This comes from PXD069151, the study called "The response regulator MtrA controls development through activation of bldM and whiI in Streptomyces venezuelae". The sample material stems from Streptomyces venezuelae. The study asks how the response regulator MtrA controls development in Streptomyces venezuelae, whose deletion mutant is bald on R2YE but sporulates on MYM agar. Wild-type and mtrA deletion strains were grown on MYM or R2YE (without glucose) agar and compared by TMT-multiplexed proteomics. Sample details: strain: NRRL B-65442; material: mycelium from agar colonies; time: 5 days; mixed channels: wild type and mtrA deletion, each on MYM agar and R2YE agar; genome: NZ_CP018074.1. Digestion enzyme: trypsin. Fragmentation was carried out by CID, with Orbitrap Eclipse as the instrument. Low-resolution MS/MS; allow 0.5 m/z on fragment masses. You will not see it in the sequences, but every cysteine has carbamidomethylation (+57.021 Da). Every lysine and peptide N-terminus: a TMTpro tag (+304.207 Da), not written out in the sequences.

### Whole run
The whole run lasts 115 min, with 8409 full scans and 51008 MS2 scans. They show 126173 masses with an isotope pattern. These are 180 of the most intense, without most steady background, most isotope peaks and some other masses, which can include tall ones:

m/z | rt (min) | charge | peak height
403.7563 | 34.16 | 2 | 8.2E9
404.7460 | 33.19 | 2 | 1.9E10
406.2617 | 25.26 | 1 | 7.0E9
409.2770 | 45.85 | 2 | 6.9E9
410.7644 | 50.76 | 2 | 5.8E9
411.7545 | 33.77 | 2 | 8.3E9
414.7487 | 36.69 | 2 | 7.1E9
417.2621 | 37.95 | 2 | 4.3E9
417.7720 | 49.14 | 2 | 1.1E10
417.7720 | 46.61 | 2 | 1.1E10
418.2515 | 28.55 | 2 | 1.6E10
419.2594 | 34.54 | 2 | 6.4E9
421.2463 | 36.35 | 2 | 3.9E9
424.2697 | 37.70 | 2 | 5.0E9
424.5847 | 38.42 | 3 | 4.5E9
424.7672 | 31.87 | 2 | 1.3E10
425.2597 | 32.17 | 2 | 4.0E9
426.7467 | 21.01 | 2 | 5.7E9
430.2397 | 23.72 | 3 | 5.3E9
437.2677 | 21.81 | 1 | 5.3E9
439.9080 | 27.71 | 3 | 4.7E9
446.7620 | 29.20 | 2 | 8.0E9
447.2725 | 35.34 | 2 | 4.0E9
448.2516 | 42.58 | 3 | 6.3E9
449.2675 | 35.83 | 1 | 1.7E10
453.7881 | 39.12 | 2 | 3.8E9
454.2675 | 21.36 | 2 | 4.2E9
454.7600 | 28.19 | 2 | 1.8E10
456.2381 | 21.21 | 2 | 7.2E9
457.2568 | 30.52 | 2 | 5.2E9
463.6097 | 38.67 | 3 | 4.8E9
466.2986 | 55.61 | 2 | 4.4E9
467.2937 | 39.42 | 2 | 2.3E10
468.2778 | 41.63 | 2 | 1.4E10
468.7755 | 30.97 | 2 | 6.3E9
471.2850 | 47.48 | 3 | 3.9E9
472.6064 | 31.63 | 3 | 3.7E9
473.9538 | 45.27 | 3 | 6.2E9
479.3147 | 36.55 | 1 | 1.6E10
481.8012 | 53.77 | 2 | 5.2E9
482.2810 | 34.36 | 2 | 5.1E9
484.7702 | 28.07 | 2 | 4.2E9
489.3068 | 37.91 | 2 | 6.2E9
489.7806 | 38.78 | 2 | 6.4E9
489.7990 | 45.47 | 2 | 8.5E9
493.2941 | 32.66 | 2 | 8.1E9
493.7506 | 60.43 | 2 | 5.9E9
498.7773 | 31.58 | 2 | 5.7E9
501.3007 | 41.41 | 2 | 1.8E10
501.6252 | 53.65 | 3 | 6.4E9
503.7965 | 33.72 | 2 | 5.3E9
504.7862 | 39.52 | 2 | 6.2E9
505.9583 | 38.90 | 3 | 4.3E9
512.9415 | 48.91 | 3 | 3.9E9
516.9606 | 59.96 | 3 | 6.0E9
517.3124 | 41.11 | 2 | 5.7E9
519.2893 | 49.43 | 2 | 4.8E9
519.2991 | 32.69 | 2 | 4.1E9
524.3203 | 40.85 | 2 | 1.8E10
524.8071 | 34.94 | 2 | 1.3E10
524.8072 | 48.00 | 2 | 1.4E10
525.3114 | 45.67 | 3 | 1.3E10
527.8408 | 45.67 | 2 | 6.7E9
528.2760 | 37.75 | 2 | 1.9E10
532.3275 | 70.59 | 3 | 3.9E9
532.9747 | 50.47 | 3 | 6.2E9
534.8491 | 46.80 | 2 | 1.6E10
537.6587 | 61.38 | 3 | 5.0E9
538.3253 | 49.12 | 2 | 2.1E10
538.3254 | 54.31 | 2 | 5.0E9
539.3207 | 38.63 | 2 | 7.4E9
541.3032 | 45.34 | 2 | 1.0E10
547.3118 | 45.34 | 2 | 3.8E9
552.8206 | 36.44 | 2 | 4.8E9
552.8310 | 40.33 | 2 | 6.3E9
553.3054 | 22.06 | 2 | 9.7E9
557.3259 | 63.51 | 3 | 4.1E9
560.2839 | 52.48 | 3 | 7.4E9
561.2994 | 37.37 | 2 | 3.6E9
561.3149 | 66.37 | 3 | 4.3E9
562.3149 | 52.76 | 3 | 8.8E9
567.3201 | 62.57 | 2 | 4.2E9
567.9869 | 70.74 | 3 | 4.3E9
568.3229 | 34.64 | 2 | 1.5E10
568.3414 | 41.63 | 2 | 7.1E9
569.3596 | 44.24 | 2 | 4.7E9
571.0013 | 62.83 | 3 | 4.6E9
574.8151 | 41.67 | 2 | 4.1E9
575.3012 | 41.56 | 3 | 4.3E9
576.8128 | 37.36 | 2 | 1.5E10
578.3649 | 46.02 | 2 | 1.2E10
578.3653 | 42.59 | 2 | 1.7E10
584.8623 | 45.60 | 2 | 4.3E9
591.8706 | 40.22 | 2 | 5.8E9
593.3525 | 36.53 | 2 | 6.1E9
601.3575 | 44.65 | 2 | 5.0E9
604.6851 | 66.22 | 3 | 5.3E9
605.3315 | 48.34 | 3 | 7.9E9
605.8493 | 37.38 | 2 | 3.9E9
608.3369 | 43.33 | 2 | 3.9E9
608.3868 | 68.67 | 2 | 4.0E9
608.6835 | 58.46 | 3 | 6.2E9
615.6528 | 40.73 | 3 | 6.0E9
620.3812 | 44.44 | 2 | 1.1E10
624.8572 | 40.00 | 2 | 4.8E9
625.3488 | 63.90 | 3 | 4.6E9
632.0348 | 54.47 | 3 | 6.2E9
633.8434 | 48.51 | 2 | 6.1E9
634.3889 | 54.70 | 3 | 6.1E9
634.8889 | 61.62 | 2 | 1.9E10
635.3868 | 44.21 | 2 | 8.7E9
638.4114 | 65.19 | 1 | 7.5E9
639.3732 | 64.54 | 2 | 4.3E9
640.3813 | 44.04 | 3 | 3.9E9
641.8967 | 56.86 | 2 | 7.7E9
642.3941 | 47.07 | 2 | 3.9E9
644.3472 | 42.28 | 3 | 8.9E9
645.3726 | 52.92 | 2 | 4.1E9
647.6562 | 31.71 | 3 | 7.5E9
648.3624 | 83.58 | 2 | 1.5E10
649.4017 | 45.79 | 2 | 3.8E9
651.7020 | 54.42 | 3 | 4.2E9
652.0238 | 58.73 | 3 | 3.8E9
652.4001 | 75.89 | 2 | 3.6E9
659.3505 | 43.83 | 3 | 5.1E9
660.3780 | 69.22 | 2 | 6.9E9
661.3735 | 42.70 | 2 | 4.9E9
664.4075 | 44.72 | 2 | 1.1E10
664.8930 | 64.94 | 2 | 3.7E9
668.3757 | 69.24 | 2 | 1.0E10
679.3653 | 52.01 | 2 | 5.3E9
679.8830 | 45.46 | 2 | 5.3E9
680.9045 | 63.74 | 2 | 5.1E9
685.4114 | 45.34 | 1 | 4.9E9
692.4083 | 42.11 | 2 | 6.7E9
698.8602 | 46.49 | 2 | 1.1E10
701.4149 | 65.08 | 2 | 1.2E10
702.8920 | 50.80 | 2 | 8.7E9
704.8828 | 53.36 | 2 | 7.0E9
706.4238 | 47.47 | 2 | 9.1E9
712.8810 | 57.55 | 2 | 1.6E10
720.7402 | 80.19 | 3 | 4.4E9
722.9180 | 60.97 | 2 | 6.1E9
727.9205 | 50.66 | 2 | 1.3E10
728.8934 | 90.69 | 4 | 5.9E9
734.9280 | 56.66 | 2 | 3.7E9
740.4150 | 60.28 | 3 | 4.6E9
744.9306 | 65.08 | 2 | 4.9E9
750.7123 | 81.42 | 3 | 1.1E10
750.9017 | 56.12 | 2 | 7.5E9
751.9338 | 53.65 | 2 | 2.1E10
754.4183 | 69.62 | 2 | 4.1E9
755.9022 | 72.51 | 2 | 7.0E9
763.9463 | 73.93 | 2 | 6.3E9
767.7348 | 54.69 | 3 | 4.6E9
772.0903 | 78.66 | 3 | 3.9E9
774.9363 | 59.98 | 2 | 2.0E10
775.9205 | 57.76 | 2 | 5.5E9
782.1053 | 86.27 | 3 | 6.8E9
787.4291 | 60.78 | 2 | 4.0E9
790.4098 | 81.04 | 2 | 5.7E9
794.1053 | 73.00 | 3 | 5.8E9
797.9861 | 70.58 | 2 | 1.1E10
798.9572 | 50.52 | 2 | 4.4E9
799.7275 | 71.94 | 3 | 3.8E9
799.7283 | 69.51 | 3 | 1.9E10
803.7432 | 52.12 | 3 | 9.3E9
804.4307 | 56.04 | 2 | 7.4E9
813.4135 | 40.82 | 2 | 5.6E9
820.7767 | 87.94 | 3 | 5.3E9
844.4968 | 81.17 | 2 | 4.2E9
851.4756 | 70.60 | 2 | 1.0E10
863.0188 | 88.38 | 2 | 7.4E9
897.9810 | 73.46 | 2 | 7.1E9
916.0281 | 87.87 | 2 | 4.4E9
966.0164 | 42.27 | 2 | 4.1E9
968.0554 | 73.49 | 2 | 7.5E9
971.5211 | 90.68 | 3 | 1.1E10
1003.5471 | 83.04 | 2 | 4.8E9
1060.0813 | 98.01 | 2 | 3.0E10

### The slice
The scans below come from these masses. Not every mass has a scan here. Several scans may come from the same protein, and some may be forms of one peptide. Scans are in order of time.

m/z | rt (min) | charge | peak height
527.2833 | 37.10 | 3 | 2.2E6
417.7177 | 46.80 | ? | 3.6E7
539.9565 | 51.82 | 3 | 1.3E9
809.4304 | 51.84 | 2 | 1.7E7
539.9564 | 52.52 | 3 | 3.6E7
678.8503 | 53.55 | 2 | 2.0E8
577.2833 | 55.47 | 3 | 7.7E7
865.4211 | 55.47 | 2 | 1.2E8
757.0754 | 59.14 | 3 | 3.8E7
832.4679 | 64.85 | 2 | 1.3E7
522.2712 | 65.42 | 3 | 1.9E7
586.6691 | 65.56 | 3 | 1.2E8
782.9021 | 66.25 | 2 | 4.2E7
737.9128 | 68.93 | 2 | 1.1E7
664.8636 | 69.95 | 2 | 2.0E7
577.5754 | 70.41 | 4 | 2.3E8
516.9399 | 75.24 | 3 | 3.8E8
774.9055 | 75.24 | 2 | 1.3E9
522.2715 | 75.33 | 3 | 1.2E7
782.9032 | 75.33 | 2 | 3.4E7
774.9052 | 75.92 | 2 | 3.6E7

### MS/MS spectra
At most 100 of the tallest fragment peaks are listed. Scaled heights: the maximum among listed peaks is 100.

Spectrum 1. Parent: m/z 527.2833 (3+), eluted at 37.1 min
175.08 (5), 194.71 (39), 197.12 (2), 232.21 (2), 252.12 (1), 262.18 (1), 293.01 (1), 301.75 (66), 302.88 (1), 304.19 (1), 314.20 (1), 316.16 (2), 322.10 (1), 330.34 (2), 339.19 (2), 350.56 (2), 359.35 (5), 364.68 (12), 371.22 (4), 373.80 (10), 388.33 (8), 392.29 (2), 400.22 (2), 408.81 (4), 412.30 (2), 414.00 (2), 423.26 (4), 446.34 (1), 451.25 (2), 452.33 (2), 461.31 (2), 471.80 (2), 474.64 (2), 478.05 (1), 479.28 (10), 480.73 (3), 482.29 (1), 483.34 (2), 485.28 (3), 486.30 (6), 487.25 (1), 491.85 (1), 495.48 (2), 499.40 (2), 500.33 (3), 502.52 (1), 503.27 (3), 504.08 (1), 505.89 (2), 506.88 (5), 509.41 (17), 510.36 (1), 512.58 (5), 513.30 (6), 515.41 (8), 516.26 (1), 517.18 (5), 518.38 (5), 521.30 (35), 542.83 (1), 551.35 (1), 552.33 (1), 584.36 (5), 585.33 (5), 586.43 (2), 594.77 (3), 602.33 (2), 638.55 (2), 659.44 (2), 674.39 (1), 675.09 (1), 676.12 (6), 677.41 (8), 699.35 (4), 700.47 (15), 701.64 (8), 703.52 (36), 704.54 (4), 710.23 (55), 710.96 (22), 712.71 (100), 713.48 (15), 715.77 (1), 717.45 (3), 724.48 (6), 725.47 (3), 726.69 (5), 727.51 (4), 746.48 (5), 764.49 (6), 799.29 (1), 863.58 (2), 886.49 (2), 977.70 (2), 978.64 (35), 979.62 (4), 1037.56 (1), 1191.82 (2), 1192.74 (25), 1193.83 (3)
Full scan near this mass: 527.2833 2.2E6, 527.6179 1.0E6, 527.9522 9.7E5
Candidate sequences:
#1 SSPTSVDVDGRR (99%)
Peak labels:
  194.71 y3++
  301.75 y5++
  359.35 y6++
  388.33 y3
  408.81 y7++
  423.26 b6-H2O++
  452.33 y8++
  461.31 b2-H2O
  479.28 b2
  485.28 y4-H2O
  486.30 y4-NH3
  487.25 y4-NH3 isotope
  503.27 y4
  504.08 y4 isotope
  521.30 parent-H2O+++
  584.36 y5-H2O
  602.33 y5
  677.41 b4
  700.47 y6-NH3
  701.64 y6-NH3 isotope
  703.52 b11++
  717.45 y6
  746.48 b5-H2O
  764.49 b5
  886.49 y8-NH3
  978.64 b7
  979.62 b7 isotope
  1192.74 b9
  1193.83 b9 isotope

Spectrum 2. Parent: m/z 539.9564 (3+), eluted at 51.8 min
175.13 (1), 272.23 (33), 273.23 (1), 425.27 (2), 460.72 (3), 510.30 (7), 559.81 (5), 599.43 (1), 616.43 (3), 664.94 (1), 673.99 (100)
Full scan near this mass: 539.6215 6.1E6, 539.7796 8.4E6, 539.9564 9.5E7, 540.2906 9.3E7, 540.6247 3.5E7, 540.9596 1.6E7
Candidate sequences:
#1 YDHEAVVIDPR (99%)
Peak labels:
  175.13 y1
  272.23 y2
  425.27 b4++
  460.72 b5++
  510.30 b6++
  559.81 b7++
  599.43 y5
  616.43 b8++
  673.99 b9++

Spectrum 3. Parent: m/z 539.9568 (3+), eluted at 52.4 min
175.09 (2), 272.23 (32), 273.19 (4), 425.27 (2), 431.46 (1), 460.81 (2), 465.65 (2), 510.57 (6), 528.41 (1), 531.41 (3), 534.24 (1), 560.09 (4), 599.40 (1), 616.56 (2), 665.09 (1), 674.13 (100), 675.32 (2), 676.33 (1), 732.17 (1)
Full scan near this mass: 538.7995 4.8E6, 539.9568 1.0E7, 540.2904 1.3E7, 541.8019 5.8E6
Same precursor as scan 2. The peaks in common include that scan's b5++, b6++, b7++, b8++, b9++, y2 and y5.
Candidate sequences:
#1 YDHEAVVIDPR (99%)
Peak labels:
  272.23 y2
  460.81 b5++
  510.57 b6++
  560.09 b7++
  599.40 y5
  616.56 b8++
  674.13 b9++

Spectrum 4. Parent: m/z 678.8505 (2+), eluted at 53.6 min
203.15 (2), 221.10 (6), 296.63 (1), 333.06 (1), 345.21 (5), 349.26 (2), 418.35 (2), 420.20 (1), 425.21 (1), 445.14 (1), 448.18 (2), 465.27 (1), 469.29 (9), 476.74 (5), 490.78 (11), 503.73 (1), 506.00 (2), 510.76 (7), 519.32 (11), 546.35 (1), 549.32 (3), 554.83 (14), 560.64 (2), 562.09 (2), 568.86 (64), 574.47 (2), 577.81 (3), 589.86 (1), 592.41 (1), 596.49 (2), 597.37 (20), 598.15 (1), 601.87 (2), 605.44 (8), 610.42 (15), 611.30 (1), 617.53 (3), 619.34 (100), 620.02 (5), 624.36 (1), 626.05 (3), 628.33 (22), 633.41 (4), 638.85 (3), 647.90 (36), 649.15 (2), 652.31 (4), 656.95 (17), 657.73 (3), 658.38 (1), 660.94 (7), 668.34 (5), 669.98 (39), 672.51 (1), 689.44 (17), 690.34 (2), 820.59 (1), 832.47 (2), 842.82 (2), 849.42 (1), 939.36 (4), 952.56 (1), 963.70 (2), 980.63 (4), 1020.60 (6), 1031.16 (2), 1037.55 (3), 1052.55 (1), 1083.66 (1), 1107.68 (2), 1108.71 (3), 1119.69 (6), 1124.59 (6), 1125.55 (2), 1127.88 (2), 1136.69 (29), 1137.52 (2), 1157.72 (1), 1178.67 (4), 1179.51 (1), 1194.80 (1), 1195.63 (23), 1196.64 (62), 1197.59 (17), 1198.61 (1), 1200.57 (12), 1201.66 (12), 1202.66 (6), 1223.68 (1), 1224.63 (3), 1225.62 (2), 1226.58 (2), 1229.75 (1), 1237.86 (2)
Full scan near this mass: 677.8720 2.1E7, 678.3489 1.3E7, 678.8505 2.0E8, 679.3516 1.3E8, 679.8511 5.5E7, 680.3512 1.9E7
Candidate sequences:
#1 LRDCMGVTT (95%)
Peak labels:
  203.15 y2-H2O
  221.10 y2
  418.35 b1
  490.78 b5++
  519.32 b6++
  568.86 b7++
  574.47 b2
  610.42 b8-H2O++
  619.34 b8++
  668.34 y6
  669.98 parent-H2O++
  689.44 b3
  690.34 b3 isotope
  939.36 y8
  980.63 b5
  1020.60 b6-NH3
  1037.55 b6
  1119.69 b7-NH3
  1136.69 b7
  1137.52 b7 isotope

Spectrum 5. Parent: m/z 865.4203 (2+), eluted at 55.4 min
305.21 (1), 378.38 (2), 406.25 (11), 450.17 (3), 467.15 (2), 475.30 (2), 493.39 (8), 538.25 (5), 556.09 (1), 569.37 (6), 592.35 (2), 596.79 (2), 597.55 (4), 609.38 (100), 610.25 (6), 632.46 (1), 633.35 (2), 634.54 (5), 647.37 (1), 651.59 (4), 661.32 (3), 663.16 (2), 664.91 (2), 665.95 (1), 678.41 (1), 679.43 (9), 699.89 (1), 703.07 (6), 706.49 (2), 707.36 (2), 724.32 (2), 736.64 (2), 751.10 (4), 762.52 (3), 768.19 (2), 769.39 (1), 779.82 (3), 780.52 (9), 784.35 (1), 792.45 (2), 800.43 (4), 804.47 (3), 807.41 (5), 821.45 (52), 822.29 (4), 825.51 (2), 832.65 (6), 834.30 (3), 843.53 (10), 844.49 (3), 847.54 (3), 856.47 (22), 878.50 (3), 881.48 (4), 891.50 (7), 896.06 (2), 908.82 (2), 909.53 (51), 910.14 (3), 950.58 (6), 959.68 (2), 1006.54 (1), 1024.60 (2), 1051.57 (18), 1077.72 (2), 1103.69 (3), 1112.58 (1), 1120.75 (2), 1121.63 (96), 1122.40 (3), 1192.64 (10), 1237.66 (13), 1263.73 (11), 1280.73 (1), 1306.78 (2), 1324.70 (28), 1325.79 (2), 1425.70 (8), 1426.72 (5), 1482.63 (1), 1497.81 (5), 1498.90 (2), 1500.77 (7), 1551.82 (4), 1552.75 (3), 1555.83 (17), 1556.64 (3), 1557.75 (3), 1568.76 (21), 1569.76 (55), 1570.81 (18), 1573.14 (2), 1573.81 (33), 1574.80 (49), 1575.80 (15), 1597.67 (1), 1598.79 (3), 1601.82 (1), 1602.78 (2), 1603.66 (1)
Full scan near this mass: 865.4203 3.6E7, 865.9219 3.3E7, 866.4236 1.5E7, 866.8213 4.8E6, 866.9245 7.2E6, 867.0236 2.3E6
Candidate sequences:
#1 TSWTEPDAAYER (99%)
Peak labels:
  406.25 b1
  493.39 b2
  538.25 y4
  609.38 y5
  610.25 y5 isotope
  651.59 a3
  679.43 b3
  724.32 y6
  762.52 b4-H2O
  780.52 b4
  804.47 y7-NH3
  821.45 y7
  822.29 y7 isotope
  856.47 parent-H2O++
  881.48 a5
  891.50 b5-H2O
  909.53 b5
  950.58 y8
  1051.57 y9
  1103.69 b7-H2O
  1121.63 b7
  1192.64 b8
  1237.66 y10
  1263.73 b9
  1324.70 y11
  1325.79 y11 isotope
  1426.72 b10
  1555.83 b11
  1556.64 b11 isotope

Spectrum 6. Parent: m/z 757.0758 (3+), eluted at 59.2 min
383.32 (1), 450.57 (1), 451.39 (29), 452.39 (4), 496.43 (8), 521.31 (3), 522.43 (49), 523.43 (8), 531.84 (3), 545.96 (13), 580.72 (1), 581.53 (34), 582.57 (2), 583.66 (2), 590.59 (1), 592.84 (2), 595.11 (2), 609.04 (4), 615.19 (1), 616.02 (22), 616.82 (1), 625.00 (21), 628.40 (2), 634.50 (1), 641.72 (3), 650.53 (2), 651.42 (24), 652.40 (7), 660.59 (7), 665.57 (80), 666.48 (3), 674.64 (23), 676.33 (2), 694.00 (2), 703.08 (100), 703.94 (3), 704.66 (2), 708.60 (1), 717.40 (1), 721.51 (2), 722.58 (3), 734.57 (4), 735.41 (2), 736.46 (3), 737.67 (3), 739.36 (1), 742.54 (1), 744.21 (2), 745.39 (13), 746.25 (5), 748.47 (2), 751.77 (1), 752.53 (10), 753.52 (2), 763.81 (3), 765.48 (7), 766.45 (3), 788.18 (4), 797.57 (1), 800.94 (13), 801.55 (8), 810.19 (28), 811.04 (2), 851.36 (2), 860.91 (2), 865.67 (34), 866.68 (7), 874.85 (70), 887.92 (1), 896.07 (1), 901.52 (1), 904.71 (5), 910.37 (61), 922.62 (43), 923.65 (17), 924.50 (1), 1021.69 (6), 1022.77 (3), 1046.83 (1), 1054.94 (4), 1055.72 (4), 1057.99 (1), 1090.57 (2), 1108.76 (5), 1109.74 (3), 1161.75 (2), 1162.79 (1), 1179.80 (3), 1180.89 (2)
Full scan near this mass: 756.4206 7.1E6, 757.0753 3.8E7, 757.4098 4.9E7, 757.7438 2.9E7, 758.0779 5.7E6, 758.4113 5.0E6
Candidate sequences:
#1 YCHPEVASVGITEAK (99%)
Peak labels:
  451.39 y1
  452.39 y1 isotope
  496.43 b5++
  522.43 y2
  523.43 y2 isotope
  545.96 b6++ or y8-H2O++
  581.53 b7++
  616.02 b8-H2O++
  625.00 b8++
  651.42 y3
  652.40 y3 isotope
  665.57 b9-H2O++
  674.64 b9++
  703.08 b10++
  734.57 y4-H2O
  735.41 y4-H2O isotope
  752.53 y4
  753.52 y4 isotope
  765.48 b3
  766.45 b3 isotope
  800.94 b12-H2O++
  810.19 b12++
  865.67 y5
  866.68 y5 isotope
  874.85 b13++
  904.71 y6-H2O
  910.37 b14++
  922.62 y6
  923.65 y6 isotope
  1021.69 y7
  1022.77 y7 isotope
  1108.76 y8
  1109.74 y8 isotope
  1179.80 y9
  1180.89 y9 isotope

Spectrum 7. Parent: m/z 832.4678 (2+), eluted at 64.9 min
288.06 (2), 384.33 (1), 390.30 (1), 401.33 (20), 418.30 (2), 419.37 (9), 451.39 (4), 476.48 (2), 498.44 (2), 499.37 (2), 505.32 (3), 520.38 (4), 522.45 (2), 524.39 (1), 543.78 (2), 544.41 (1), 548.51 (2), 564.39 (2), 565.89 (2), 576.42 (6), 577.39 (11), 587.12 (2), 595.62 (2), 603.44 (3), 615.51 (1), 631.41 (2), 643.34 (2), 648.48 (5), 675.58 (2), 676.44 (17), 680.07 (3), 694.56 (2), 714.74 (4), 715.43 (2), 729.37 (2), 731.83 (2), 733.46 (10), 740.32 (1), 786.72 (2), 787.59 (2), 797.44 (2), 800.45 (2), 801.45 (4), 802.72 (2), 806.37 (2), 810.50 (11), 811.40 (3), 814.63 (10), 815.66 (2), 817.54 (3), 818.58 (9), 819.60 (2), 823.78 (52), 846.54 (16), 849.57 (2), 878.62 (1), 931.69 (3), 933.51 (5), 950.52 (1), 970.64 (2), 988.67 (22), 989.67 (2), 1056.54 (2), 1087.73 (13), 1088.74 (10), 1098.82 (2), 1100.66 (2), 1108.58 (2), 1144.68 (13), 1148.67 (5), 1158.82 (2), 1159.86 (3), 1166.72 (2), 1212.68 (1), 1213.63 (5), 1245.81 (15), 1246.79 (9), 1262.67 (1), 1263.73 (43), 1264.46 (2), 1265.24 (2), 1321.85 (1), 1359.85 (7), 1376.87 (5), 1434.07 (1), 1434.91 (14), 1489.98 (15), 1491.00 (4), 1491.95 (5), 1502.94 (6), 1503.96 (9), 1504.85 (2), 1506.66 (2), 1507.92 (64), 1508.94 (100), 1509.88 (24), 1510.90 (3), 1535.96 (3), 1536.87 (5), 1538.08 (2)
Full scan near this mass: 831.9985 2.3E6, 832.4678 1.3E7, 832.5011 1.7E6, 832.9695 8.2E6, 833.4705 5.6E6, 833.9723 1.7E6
Candidate sequences:
#1 NTGVGLSQSDLLR (99%)
Peak labels:
  401.33 y3
  419.37 b1
  498.44 y4-H2O
  520.38 b2
  577.39 b3
  603.44 y5
  648.48 a4
  676.44 b4
  733.46 b5
  801.45 y7-NH3
  818.58 y7
  819.60 y7 isotope
  823.78 parent-H2O++
  846.54 b6
  931.69 y8
  933.51 b7
  970.64 y9-H2O
  988.67 y9
  989.67 y9 isotope
  1087.73 y10
  1088.74 y10 isotope
  1144.68 y11
  1148.67 b9
  1245.81 y12
  1246.79 y12 isotope
  1263.73 b10
  1359.85 b11-NH3
  1376.87 b11
  1489.98 b12
  1491.00 b12 isotope

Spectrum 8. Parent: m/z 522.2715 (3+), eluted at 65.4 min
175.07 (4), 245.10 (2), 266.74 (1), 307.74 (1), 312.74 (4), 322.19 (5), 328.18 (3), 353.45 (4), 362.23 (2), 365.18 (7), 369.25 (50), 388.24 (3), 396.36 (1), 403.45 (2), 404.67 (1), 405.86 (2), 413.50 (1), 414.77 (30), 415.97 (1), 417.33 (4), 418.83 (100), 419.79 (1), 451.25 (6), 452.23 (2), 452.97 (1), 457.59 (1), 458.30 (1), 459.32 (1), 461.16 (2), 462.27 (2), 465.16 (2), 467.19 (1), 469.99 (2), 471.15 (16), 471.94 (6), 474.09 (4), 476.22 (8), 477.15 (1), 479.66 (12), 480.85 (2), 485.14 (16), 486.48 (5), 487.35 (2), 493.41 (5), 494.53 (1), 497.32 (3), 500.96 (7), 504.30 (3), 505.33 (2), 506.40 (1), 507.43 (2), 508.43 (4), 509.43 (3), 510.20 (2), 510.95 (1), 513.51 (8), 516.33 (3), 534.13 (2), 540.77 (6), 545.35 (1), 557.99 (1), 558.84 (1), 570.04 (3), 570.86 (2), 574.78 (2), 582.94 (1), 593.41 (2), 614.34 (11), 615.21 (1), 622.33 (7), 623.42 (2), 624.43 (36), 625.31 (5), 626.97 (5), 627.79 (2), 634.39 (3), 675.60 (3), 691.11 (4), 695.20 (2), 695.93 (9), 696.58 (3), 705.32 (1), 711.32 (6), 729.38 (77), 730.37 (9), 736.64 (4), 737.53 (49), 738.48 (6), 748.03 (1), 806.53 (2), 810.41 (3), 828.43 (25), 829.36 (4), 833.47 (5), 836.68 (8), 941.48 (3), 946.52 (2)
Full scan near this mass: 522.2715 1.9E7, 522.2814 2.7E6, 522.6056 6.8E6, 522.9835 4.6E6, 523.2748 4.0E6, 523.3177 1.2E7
Candidate sequences:
#1 GYVLVDEYM(+15.99)R (99%)
Peak labels:
  322.19 y2
  365.18 y5++
  369.25 b4++
  414.77 y6++
  418.83 b5++
  471.15 y7++
  476.22 b6++
  485.14 y3
  497.32 a2
  614.34 y4
  615.21 y4 isotope
  624.43 b3
  625.31 b3 isotope
  695.93 b9++
  729.38 y5
  730.37 y5 isotope
  737.53 b4
  738.48 b4 isotope
  810.41 y6-H2O
  828.43 y6
  829.36 y6 isotope
  836.68 b5
  941.48 y7

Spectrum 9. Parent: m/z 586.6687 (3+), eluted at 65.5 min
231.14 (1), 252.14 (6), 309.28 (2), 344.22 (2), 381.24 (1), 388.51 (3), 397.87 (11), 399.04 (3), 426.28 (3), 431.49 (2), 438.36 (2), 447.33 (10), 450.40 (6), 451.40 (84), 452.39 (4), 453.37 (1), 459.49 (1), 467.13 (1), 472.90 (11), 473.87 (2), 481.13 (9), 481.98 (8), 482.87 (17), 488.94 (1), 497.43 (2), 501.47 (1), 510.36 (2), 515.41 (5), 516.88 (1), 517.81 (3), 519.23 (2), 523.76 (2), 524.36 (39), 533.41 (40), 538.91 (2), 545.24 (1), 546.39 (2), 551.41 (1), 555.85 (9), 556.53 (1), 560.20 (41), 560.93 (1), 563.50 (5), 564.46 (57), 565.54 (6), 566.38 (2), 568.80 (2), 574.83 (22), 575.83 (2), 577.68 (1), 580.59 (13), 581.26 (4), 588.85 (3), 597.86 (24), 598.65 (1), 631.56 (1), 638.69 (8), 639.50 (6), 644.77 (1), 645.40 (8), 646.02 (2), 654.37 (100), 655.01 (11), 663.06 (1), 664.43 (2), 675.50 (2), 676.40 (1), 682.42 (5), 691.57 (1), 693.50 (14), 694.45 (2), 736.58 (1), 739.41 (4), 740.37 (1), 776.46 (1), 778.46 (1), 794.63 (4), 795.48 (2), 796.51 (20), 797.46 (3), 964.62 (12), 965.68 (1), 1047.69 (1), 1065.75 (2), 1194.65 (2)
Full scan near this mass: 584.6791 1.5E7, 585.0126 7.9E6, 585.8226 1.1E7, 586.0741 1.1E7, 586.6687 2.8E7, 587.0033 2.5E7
Candidate sequences:
#1 EFTGGPATELK (99%)
Peak labels:
  397.87 y4++
  438.36 b6-H2O++
  447.33 b6++
  451.40 y1
  452.39 y1 isotope
  472.90 y6-H2O++
  482.87 b7++
  524.36 b8-H2O++
  533.41 b8++
  546.39 y2-H2O
  564.46 y2
  565.54 y2 isotope
  588.85 b9-H2O++
  597.86 b9++
  645.40 b10-H2O++
  654.37 b10++ or a3
  675.50 y3-H2O
  676.40 y3-H2O isotope
  682.42 b3
  693.50 y3
  694.45 y3 isotope
  739.41 b4
  740.37 b4 isotope
  794.63 y4
  795.48 y4 isotope
  796.51 b5
  797.46 b5 isotope
  964.62 b7
  965.68 b7 isotope

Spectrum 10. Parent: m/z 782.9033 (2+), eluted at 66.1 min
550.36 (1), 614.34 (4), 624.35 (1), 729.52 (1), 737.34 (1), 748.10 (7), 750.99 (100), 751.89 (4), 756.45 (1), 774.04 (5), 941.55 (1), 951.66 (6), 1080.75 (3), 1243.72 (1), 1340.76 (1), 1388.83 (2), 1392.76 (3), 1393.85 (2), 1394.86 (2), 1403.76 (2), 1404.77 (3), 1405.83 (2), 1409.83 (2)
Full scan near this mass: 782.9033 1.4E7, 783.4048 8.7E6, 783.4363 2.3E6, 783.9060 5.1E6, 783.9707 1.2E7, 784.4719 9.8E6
Candidate sequences:
#1 GYVLVDEYM(+15.99)R (90%)
Peak labels:
  614.34 y4
  774.04 parent-H2O++
  951.66 b6
  1080.75 b7
  1243.72 b8

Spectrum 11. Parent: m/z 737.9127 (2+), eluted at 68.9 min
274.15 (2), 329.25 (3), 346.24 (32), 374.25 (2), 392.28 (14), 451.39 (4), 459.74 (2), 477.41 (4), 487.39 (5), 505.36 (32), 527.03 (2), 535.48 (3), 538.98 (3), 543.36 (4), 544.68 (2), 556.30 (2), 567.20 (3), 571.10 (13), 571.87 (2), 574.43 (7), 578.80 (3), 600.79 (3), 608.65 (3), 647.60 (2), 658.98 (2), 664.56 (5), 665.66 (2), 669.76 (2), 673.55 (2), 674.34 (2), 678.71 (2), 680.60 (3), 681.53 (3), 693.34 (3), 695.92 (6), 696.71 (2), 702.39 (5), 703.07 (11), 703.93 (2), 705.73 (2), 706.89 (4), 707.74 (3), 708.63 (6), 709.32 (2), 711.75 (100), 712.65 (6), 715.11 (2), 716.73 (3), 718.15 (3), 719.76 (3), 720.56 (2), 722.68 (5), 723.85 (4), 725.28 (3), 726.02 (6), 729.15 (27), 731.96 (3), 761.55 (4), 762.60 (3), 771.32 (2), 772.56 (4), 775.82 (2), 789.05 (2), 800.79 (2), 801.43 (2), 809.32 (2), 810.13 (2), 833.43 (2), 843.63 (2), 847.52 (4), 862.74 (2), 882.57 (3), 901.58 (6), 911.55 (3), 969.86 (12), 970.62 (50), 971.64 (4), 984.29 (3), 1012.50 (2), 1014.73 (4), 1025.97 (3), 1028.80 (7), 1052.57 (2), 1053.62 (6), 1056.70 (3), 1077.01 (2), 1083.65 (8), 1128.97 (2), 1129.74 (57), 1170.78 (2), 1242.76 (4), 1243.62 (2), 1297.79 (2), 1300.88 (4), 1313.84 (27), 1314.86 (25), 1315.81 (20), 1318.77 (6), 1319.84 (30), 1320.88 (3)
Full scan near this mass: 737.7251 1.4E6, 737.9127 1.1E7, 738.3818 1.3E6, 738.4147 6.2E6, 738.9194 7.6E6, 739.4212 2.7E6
Candidate sequences:
#1 SLPGLEIDGNR (99%)
Peak labels:
  329.25 y3-NH3
  346.24 y3
  392.28 b1
  477.41 a2
  487.39 b2-H2O
  505.36 b2
  556.30 y5-H2O
  729.15 parent-H2O++
  772.56 b5
  901.58 b6
  970.62 y9
  971.64 y9 isotope
  1014.73 b7
  1083.65 y10
  1129.74 b8
  1300.88 b10

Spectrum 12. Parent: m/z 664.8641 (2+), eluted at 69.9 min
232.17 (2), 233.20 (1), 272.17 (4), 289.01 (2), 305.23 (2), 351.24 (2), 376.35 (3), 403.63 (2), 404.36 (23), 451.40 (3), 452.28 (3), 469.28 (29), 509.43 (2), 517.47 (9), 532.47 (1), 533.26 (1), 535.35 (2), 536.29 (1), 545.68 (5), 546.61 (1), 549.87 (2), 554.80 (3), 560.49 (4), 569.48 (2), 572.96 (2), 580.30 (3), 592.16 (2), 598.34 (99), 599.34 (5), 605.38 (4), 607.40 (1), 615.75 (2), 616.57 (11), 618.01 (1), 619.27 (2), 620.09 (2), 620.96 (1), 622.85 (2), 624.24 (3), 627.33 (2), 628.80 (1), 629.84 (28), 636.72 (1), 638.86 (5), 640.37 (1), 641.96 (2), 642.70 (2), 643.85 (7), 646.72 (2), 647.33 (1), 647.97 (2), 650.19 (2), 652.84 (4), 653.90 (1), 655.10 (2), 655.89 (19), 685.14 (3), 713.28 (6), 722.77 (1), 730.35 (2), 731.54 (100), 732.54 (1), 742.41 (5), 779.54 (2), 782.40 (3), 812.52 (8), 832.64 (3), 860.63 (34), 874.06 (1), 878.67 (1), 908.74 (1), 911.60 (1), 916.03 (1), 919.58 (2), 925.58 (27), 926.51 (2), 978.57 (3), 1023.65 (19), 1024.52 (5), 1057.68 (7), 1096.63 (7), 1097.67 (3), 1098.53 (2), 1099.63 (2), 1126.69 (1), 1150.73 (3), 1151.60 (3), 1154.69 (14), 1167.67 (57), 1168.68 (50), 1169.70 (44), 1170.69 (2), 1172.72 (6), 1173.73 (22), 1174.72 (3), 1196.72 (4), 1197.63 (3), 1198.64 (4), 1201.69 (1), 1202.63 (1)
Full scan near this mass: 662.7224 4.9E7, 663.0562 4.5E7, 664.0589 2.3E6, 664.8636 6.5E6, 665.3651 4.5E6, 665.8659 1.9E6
Candidate sequences:
#1 VLVDEYMR (99%)
Peak labels:
  376.35 a1
  404.36 b1
  469.28 y3
  517.47 b2
  580.30 y4-H2O
  598.34 y4
  599.34 y4 isotope
  616.57 b3
  655.89 parent-H2O++
  713.28 y5
  731.54 b4
  732.54 b4 isotope
  812.52 y6
  860.63 b5
  925.58 y7
  926.51 y7 isotope
  1023.65 b6
  1024.52 b6 isotope
  1154.69 b7

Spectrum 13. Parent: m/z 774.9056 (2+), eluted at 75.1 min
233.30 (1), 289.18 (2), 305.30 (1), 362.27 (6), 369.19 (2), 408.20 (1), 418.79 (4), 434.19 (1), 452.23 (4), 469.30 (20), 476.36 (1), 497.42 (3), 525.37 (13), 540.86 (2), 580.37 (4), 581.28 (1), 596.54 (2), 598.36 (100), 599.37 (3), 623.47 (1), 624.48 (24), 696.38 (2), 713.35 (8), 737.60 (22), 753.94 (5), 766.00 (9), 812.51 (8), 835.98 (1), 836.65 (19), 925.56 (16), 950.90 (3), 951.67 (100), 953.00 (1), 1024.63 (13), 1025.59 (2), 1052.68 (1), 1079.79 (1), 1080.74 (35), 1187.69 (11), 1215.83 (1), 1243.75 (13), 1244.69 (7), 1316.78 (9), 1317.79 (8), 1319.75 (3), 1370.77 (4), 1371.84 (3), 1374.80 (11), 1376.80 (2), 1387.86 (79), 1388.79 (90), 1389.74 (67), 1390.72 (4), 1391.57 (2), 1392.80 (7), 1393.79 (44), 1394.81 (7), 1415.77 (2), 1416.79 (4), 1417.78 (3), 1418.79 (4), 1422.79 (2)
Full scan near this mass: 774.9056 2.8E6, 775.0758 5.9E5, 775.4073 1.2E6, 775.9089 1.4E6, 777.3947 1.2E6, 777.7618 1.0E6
Compared with scan 10, this peptide measures about 16.00 Da lighter. Shared peaks include scan 10's b6, b7 and b8. Shifted by that mass: scan 10's y4 to 598.36.
Candidate sequences:
#1 GYVLVDEYMR (99%)
Peak labels:
  289.18 y2-NH3
  362.27 b1
  452.23 y3-NH3
  469.30 y3
  497.42 a2
  525.37 b2
  580.37 y4-H2O
  596.54 a3
  598.36 y4
  599.37 y4 isotope
  624.48 b3
  696.38 y5-NH3
  713.35 y5
  737.60 b4
  766.00 parent-H2O++
  812.51 y6
  836.65 b5
  925.56 y7
  951.67 b6
  1024.63 y8
  1025.59 y8 isotope
  1080.74 b7
  1187.69 y9
  1243.75 b8
  1244.69 b8 isotope
  1374.80 b9

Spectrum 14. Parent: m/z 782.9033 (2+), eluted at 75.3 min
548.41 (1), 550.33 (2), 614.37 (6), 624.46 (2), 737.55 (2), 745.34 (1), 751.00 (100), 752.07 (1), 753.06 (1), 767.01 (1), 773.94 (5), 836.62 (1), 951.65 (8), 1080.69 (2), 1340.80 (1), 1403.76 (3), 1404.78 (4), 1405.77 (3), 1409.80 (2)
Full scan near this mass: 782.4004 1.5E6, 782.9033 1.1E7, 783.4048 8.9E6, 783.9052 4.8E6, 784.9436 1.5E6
The same precursor as scan 10, but 9 min later. The peaks in common include scan 10's b6, b7 and y4.
Candidate sequences:
#1 GYVLVDEYM(+15.99)R (90%)
Peak labels:
  614.37 y4
  624.46 b3
  737.55 b4
  773.94 parent-H2O++
  836.62 b5
  951.65 b6
  1080.69 b7

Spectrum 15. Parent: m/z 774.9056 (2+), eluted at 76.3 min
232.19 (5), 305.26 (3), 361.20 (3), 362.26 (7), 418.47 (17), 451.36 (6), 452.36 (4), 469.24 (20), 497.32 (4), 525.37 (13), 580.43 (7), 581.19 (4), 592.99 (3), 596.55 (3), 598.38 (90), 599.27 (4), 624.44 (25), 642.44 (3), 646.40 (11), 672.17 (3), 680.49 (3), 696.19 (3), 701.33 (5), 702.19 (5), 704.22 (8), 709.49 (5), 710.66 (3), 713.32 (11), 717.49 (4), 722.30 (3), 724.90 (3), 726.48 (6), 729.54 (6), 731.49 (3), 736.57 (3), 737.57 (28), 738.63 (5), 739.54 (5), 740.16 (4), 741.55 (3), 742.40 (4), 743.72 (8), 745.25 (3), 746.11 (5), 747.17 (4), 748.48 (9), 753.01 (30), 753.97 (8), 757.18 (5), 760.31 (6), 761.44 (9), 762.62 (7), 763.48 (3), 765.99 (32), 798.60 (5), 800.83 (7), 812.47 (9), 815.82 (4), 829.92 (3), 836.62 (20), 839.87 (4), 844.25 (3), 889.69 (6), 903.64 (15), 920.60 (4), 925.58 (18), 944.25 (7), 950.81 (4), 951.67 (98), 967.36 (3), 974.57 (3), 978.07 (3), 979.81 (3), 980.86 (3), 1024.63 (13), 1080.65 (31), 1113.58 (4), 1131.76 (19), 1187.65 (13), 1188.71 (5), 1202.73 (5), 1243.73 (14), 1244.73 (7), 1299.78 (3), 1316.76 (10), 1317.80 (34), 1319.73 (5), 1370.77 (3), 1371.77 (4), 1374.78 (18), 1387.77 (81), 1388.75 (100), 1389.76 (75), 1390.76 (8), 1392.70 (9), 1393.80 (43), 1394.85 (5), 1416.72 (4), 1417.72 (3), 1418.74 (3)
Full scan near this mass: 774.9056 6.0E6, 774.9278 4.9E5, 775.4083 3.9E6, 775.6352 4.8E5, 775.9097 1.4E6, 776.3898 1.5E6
The same precursor as scan 13. Recurring here: that scan's b9, y3, y4, y5, y6, y7, y8 and y9.
Candidate sequences:
#1 GYVLVDEYMR (99%)
Peak labels:
  362.26 b1
  451.36 y3-H2O
  469.24 y3
  497.32 a2
  525.37 b2
  580.43 y4-H2O
  596.55 a3
  598.38 y4
  599.27 y4 isotope
  624.44 b3
  709.49 a4
  713.32 y5
  737.57 b4
  738.63 b4 isotope
  765.99 parent-H2O++
  812.47 y6
  836.62 b5
  925.58 y7
  951.67 b6
  1024.63 y8
  1080.65 b7
  1187.65 y9
  1188.71 y9 isotope
  1243.73 b8
  1244.73 b8 isotope
  1374.78 b9

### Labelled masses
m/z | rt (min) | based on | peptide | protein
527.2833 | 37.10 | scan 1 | SSPTSVDVDGRR | lpdA
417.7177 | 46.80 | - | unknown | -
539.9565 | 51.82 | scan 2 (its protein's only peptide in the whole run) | YDHEAVVIDPR | Tat pathway signal sequence domain protein (A0A5P2DHS2) (rests on one peptide)
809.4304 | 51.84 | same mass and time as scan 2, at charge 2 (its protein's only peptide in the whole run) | YDHEAVVIDPR | Tat pathway signal sequence domain protein (A0A5P2DHS2) (rests on one peptide)
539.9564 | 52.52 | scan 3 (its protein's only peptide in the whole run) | YDHEAVVIDPR | Tat pathway signal sequence domain protein (A0A5P2DHS2) (rests on one peptide)
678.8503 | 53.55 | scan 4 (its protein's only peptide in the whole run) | LRDCMGVTT | RNA polymerase subunit sigma (A0A5P2DYN1) (rests on one peptide)
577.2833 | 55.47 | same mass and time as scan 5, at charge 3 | TSWTEPDAAYER | treY
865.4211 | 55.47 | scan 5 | TSWTEPDAAYER | treY
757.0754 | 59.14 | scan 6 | YCHPEVASVGITEAK | lpdA
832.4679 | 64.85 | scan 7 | NTGVGLSQSDLLR | DUF262 domain-containing protein (A0A5P2DPW4)
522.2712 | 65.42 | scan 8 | GYVLVDEYM(+15.99)R | lpdA
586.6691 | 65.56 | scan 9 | EFTGGPATELK | treY
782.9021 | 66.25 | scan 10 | GYVLVDEYM(+15.99)R | lpdA
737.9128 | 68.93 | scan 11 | SLPGLEIDGNR | lpdA
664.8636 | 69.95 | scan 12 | VLVDEYMR | lpdA
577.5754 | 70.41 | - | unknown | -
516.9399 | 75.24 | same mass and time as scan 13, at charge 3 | GYVLVDEYMR | lpdA
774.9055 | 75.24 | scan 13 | GYVLVDEYMR | lpdA
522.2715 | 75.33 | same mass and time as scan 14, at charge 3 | GYVLVDEYM(+15.99)R | lpdA
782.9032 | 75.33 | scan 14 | GYVLVDEYM(+15.99)R | lpdA
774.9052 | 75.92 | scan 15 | GYVLVDEYMR | lpdA

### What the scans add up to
- Scans 1, 6, 8, 10, 11, 12, 13, 14 and 15: 5 peptides of Dihydrolipoyl dehydrogenase (lpdA, A0A5P2AX68). These scans cover residues 121-132, 148-158, 286-295 and 346-360 of its 462 residues.
- Scans 5 and 9: 2 peptides of Malto-oligosyltrehalose synthase (treY, A0A5P2ALR7). These scans cover residues 581-592 and 753-763 of its 781 residues.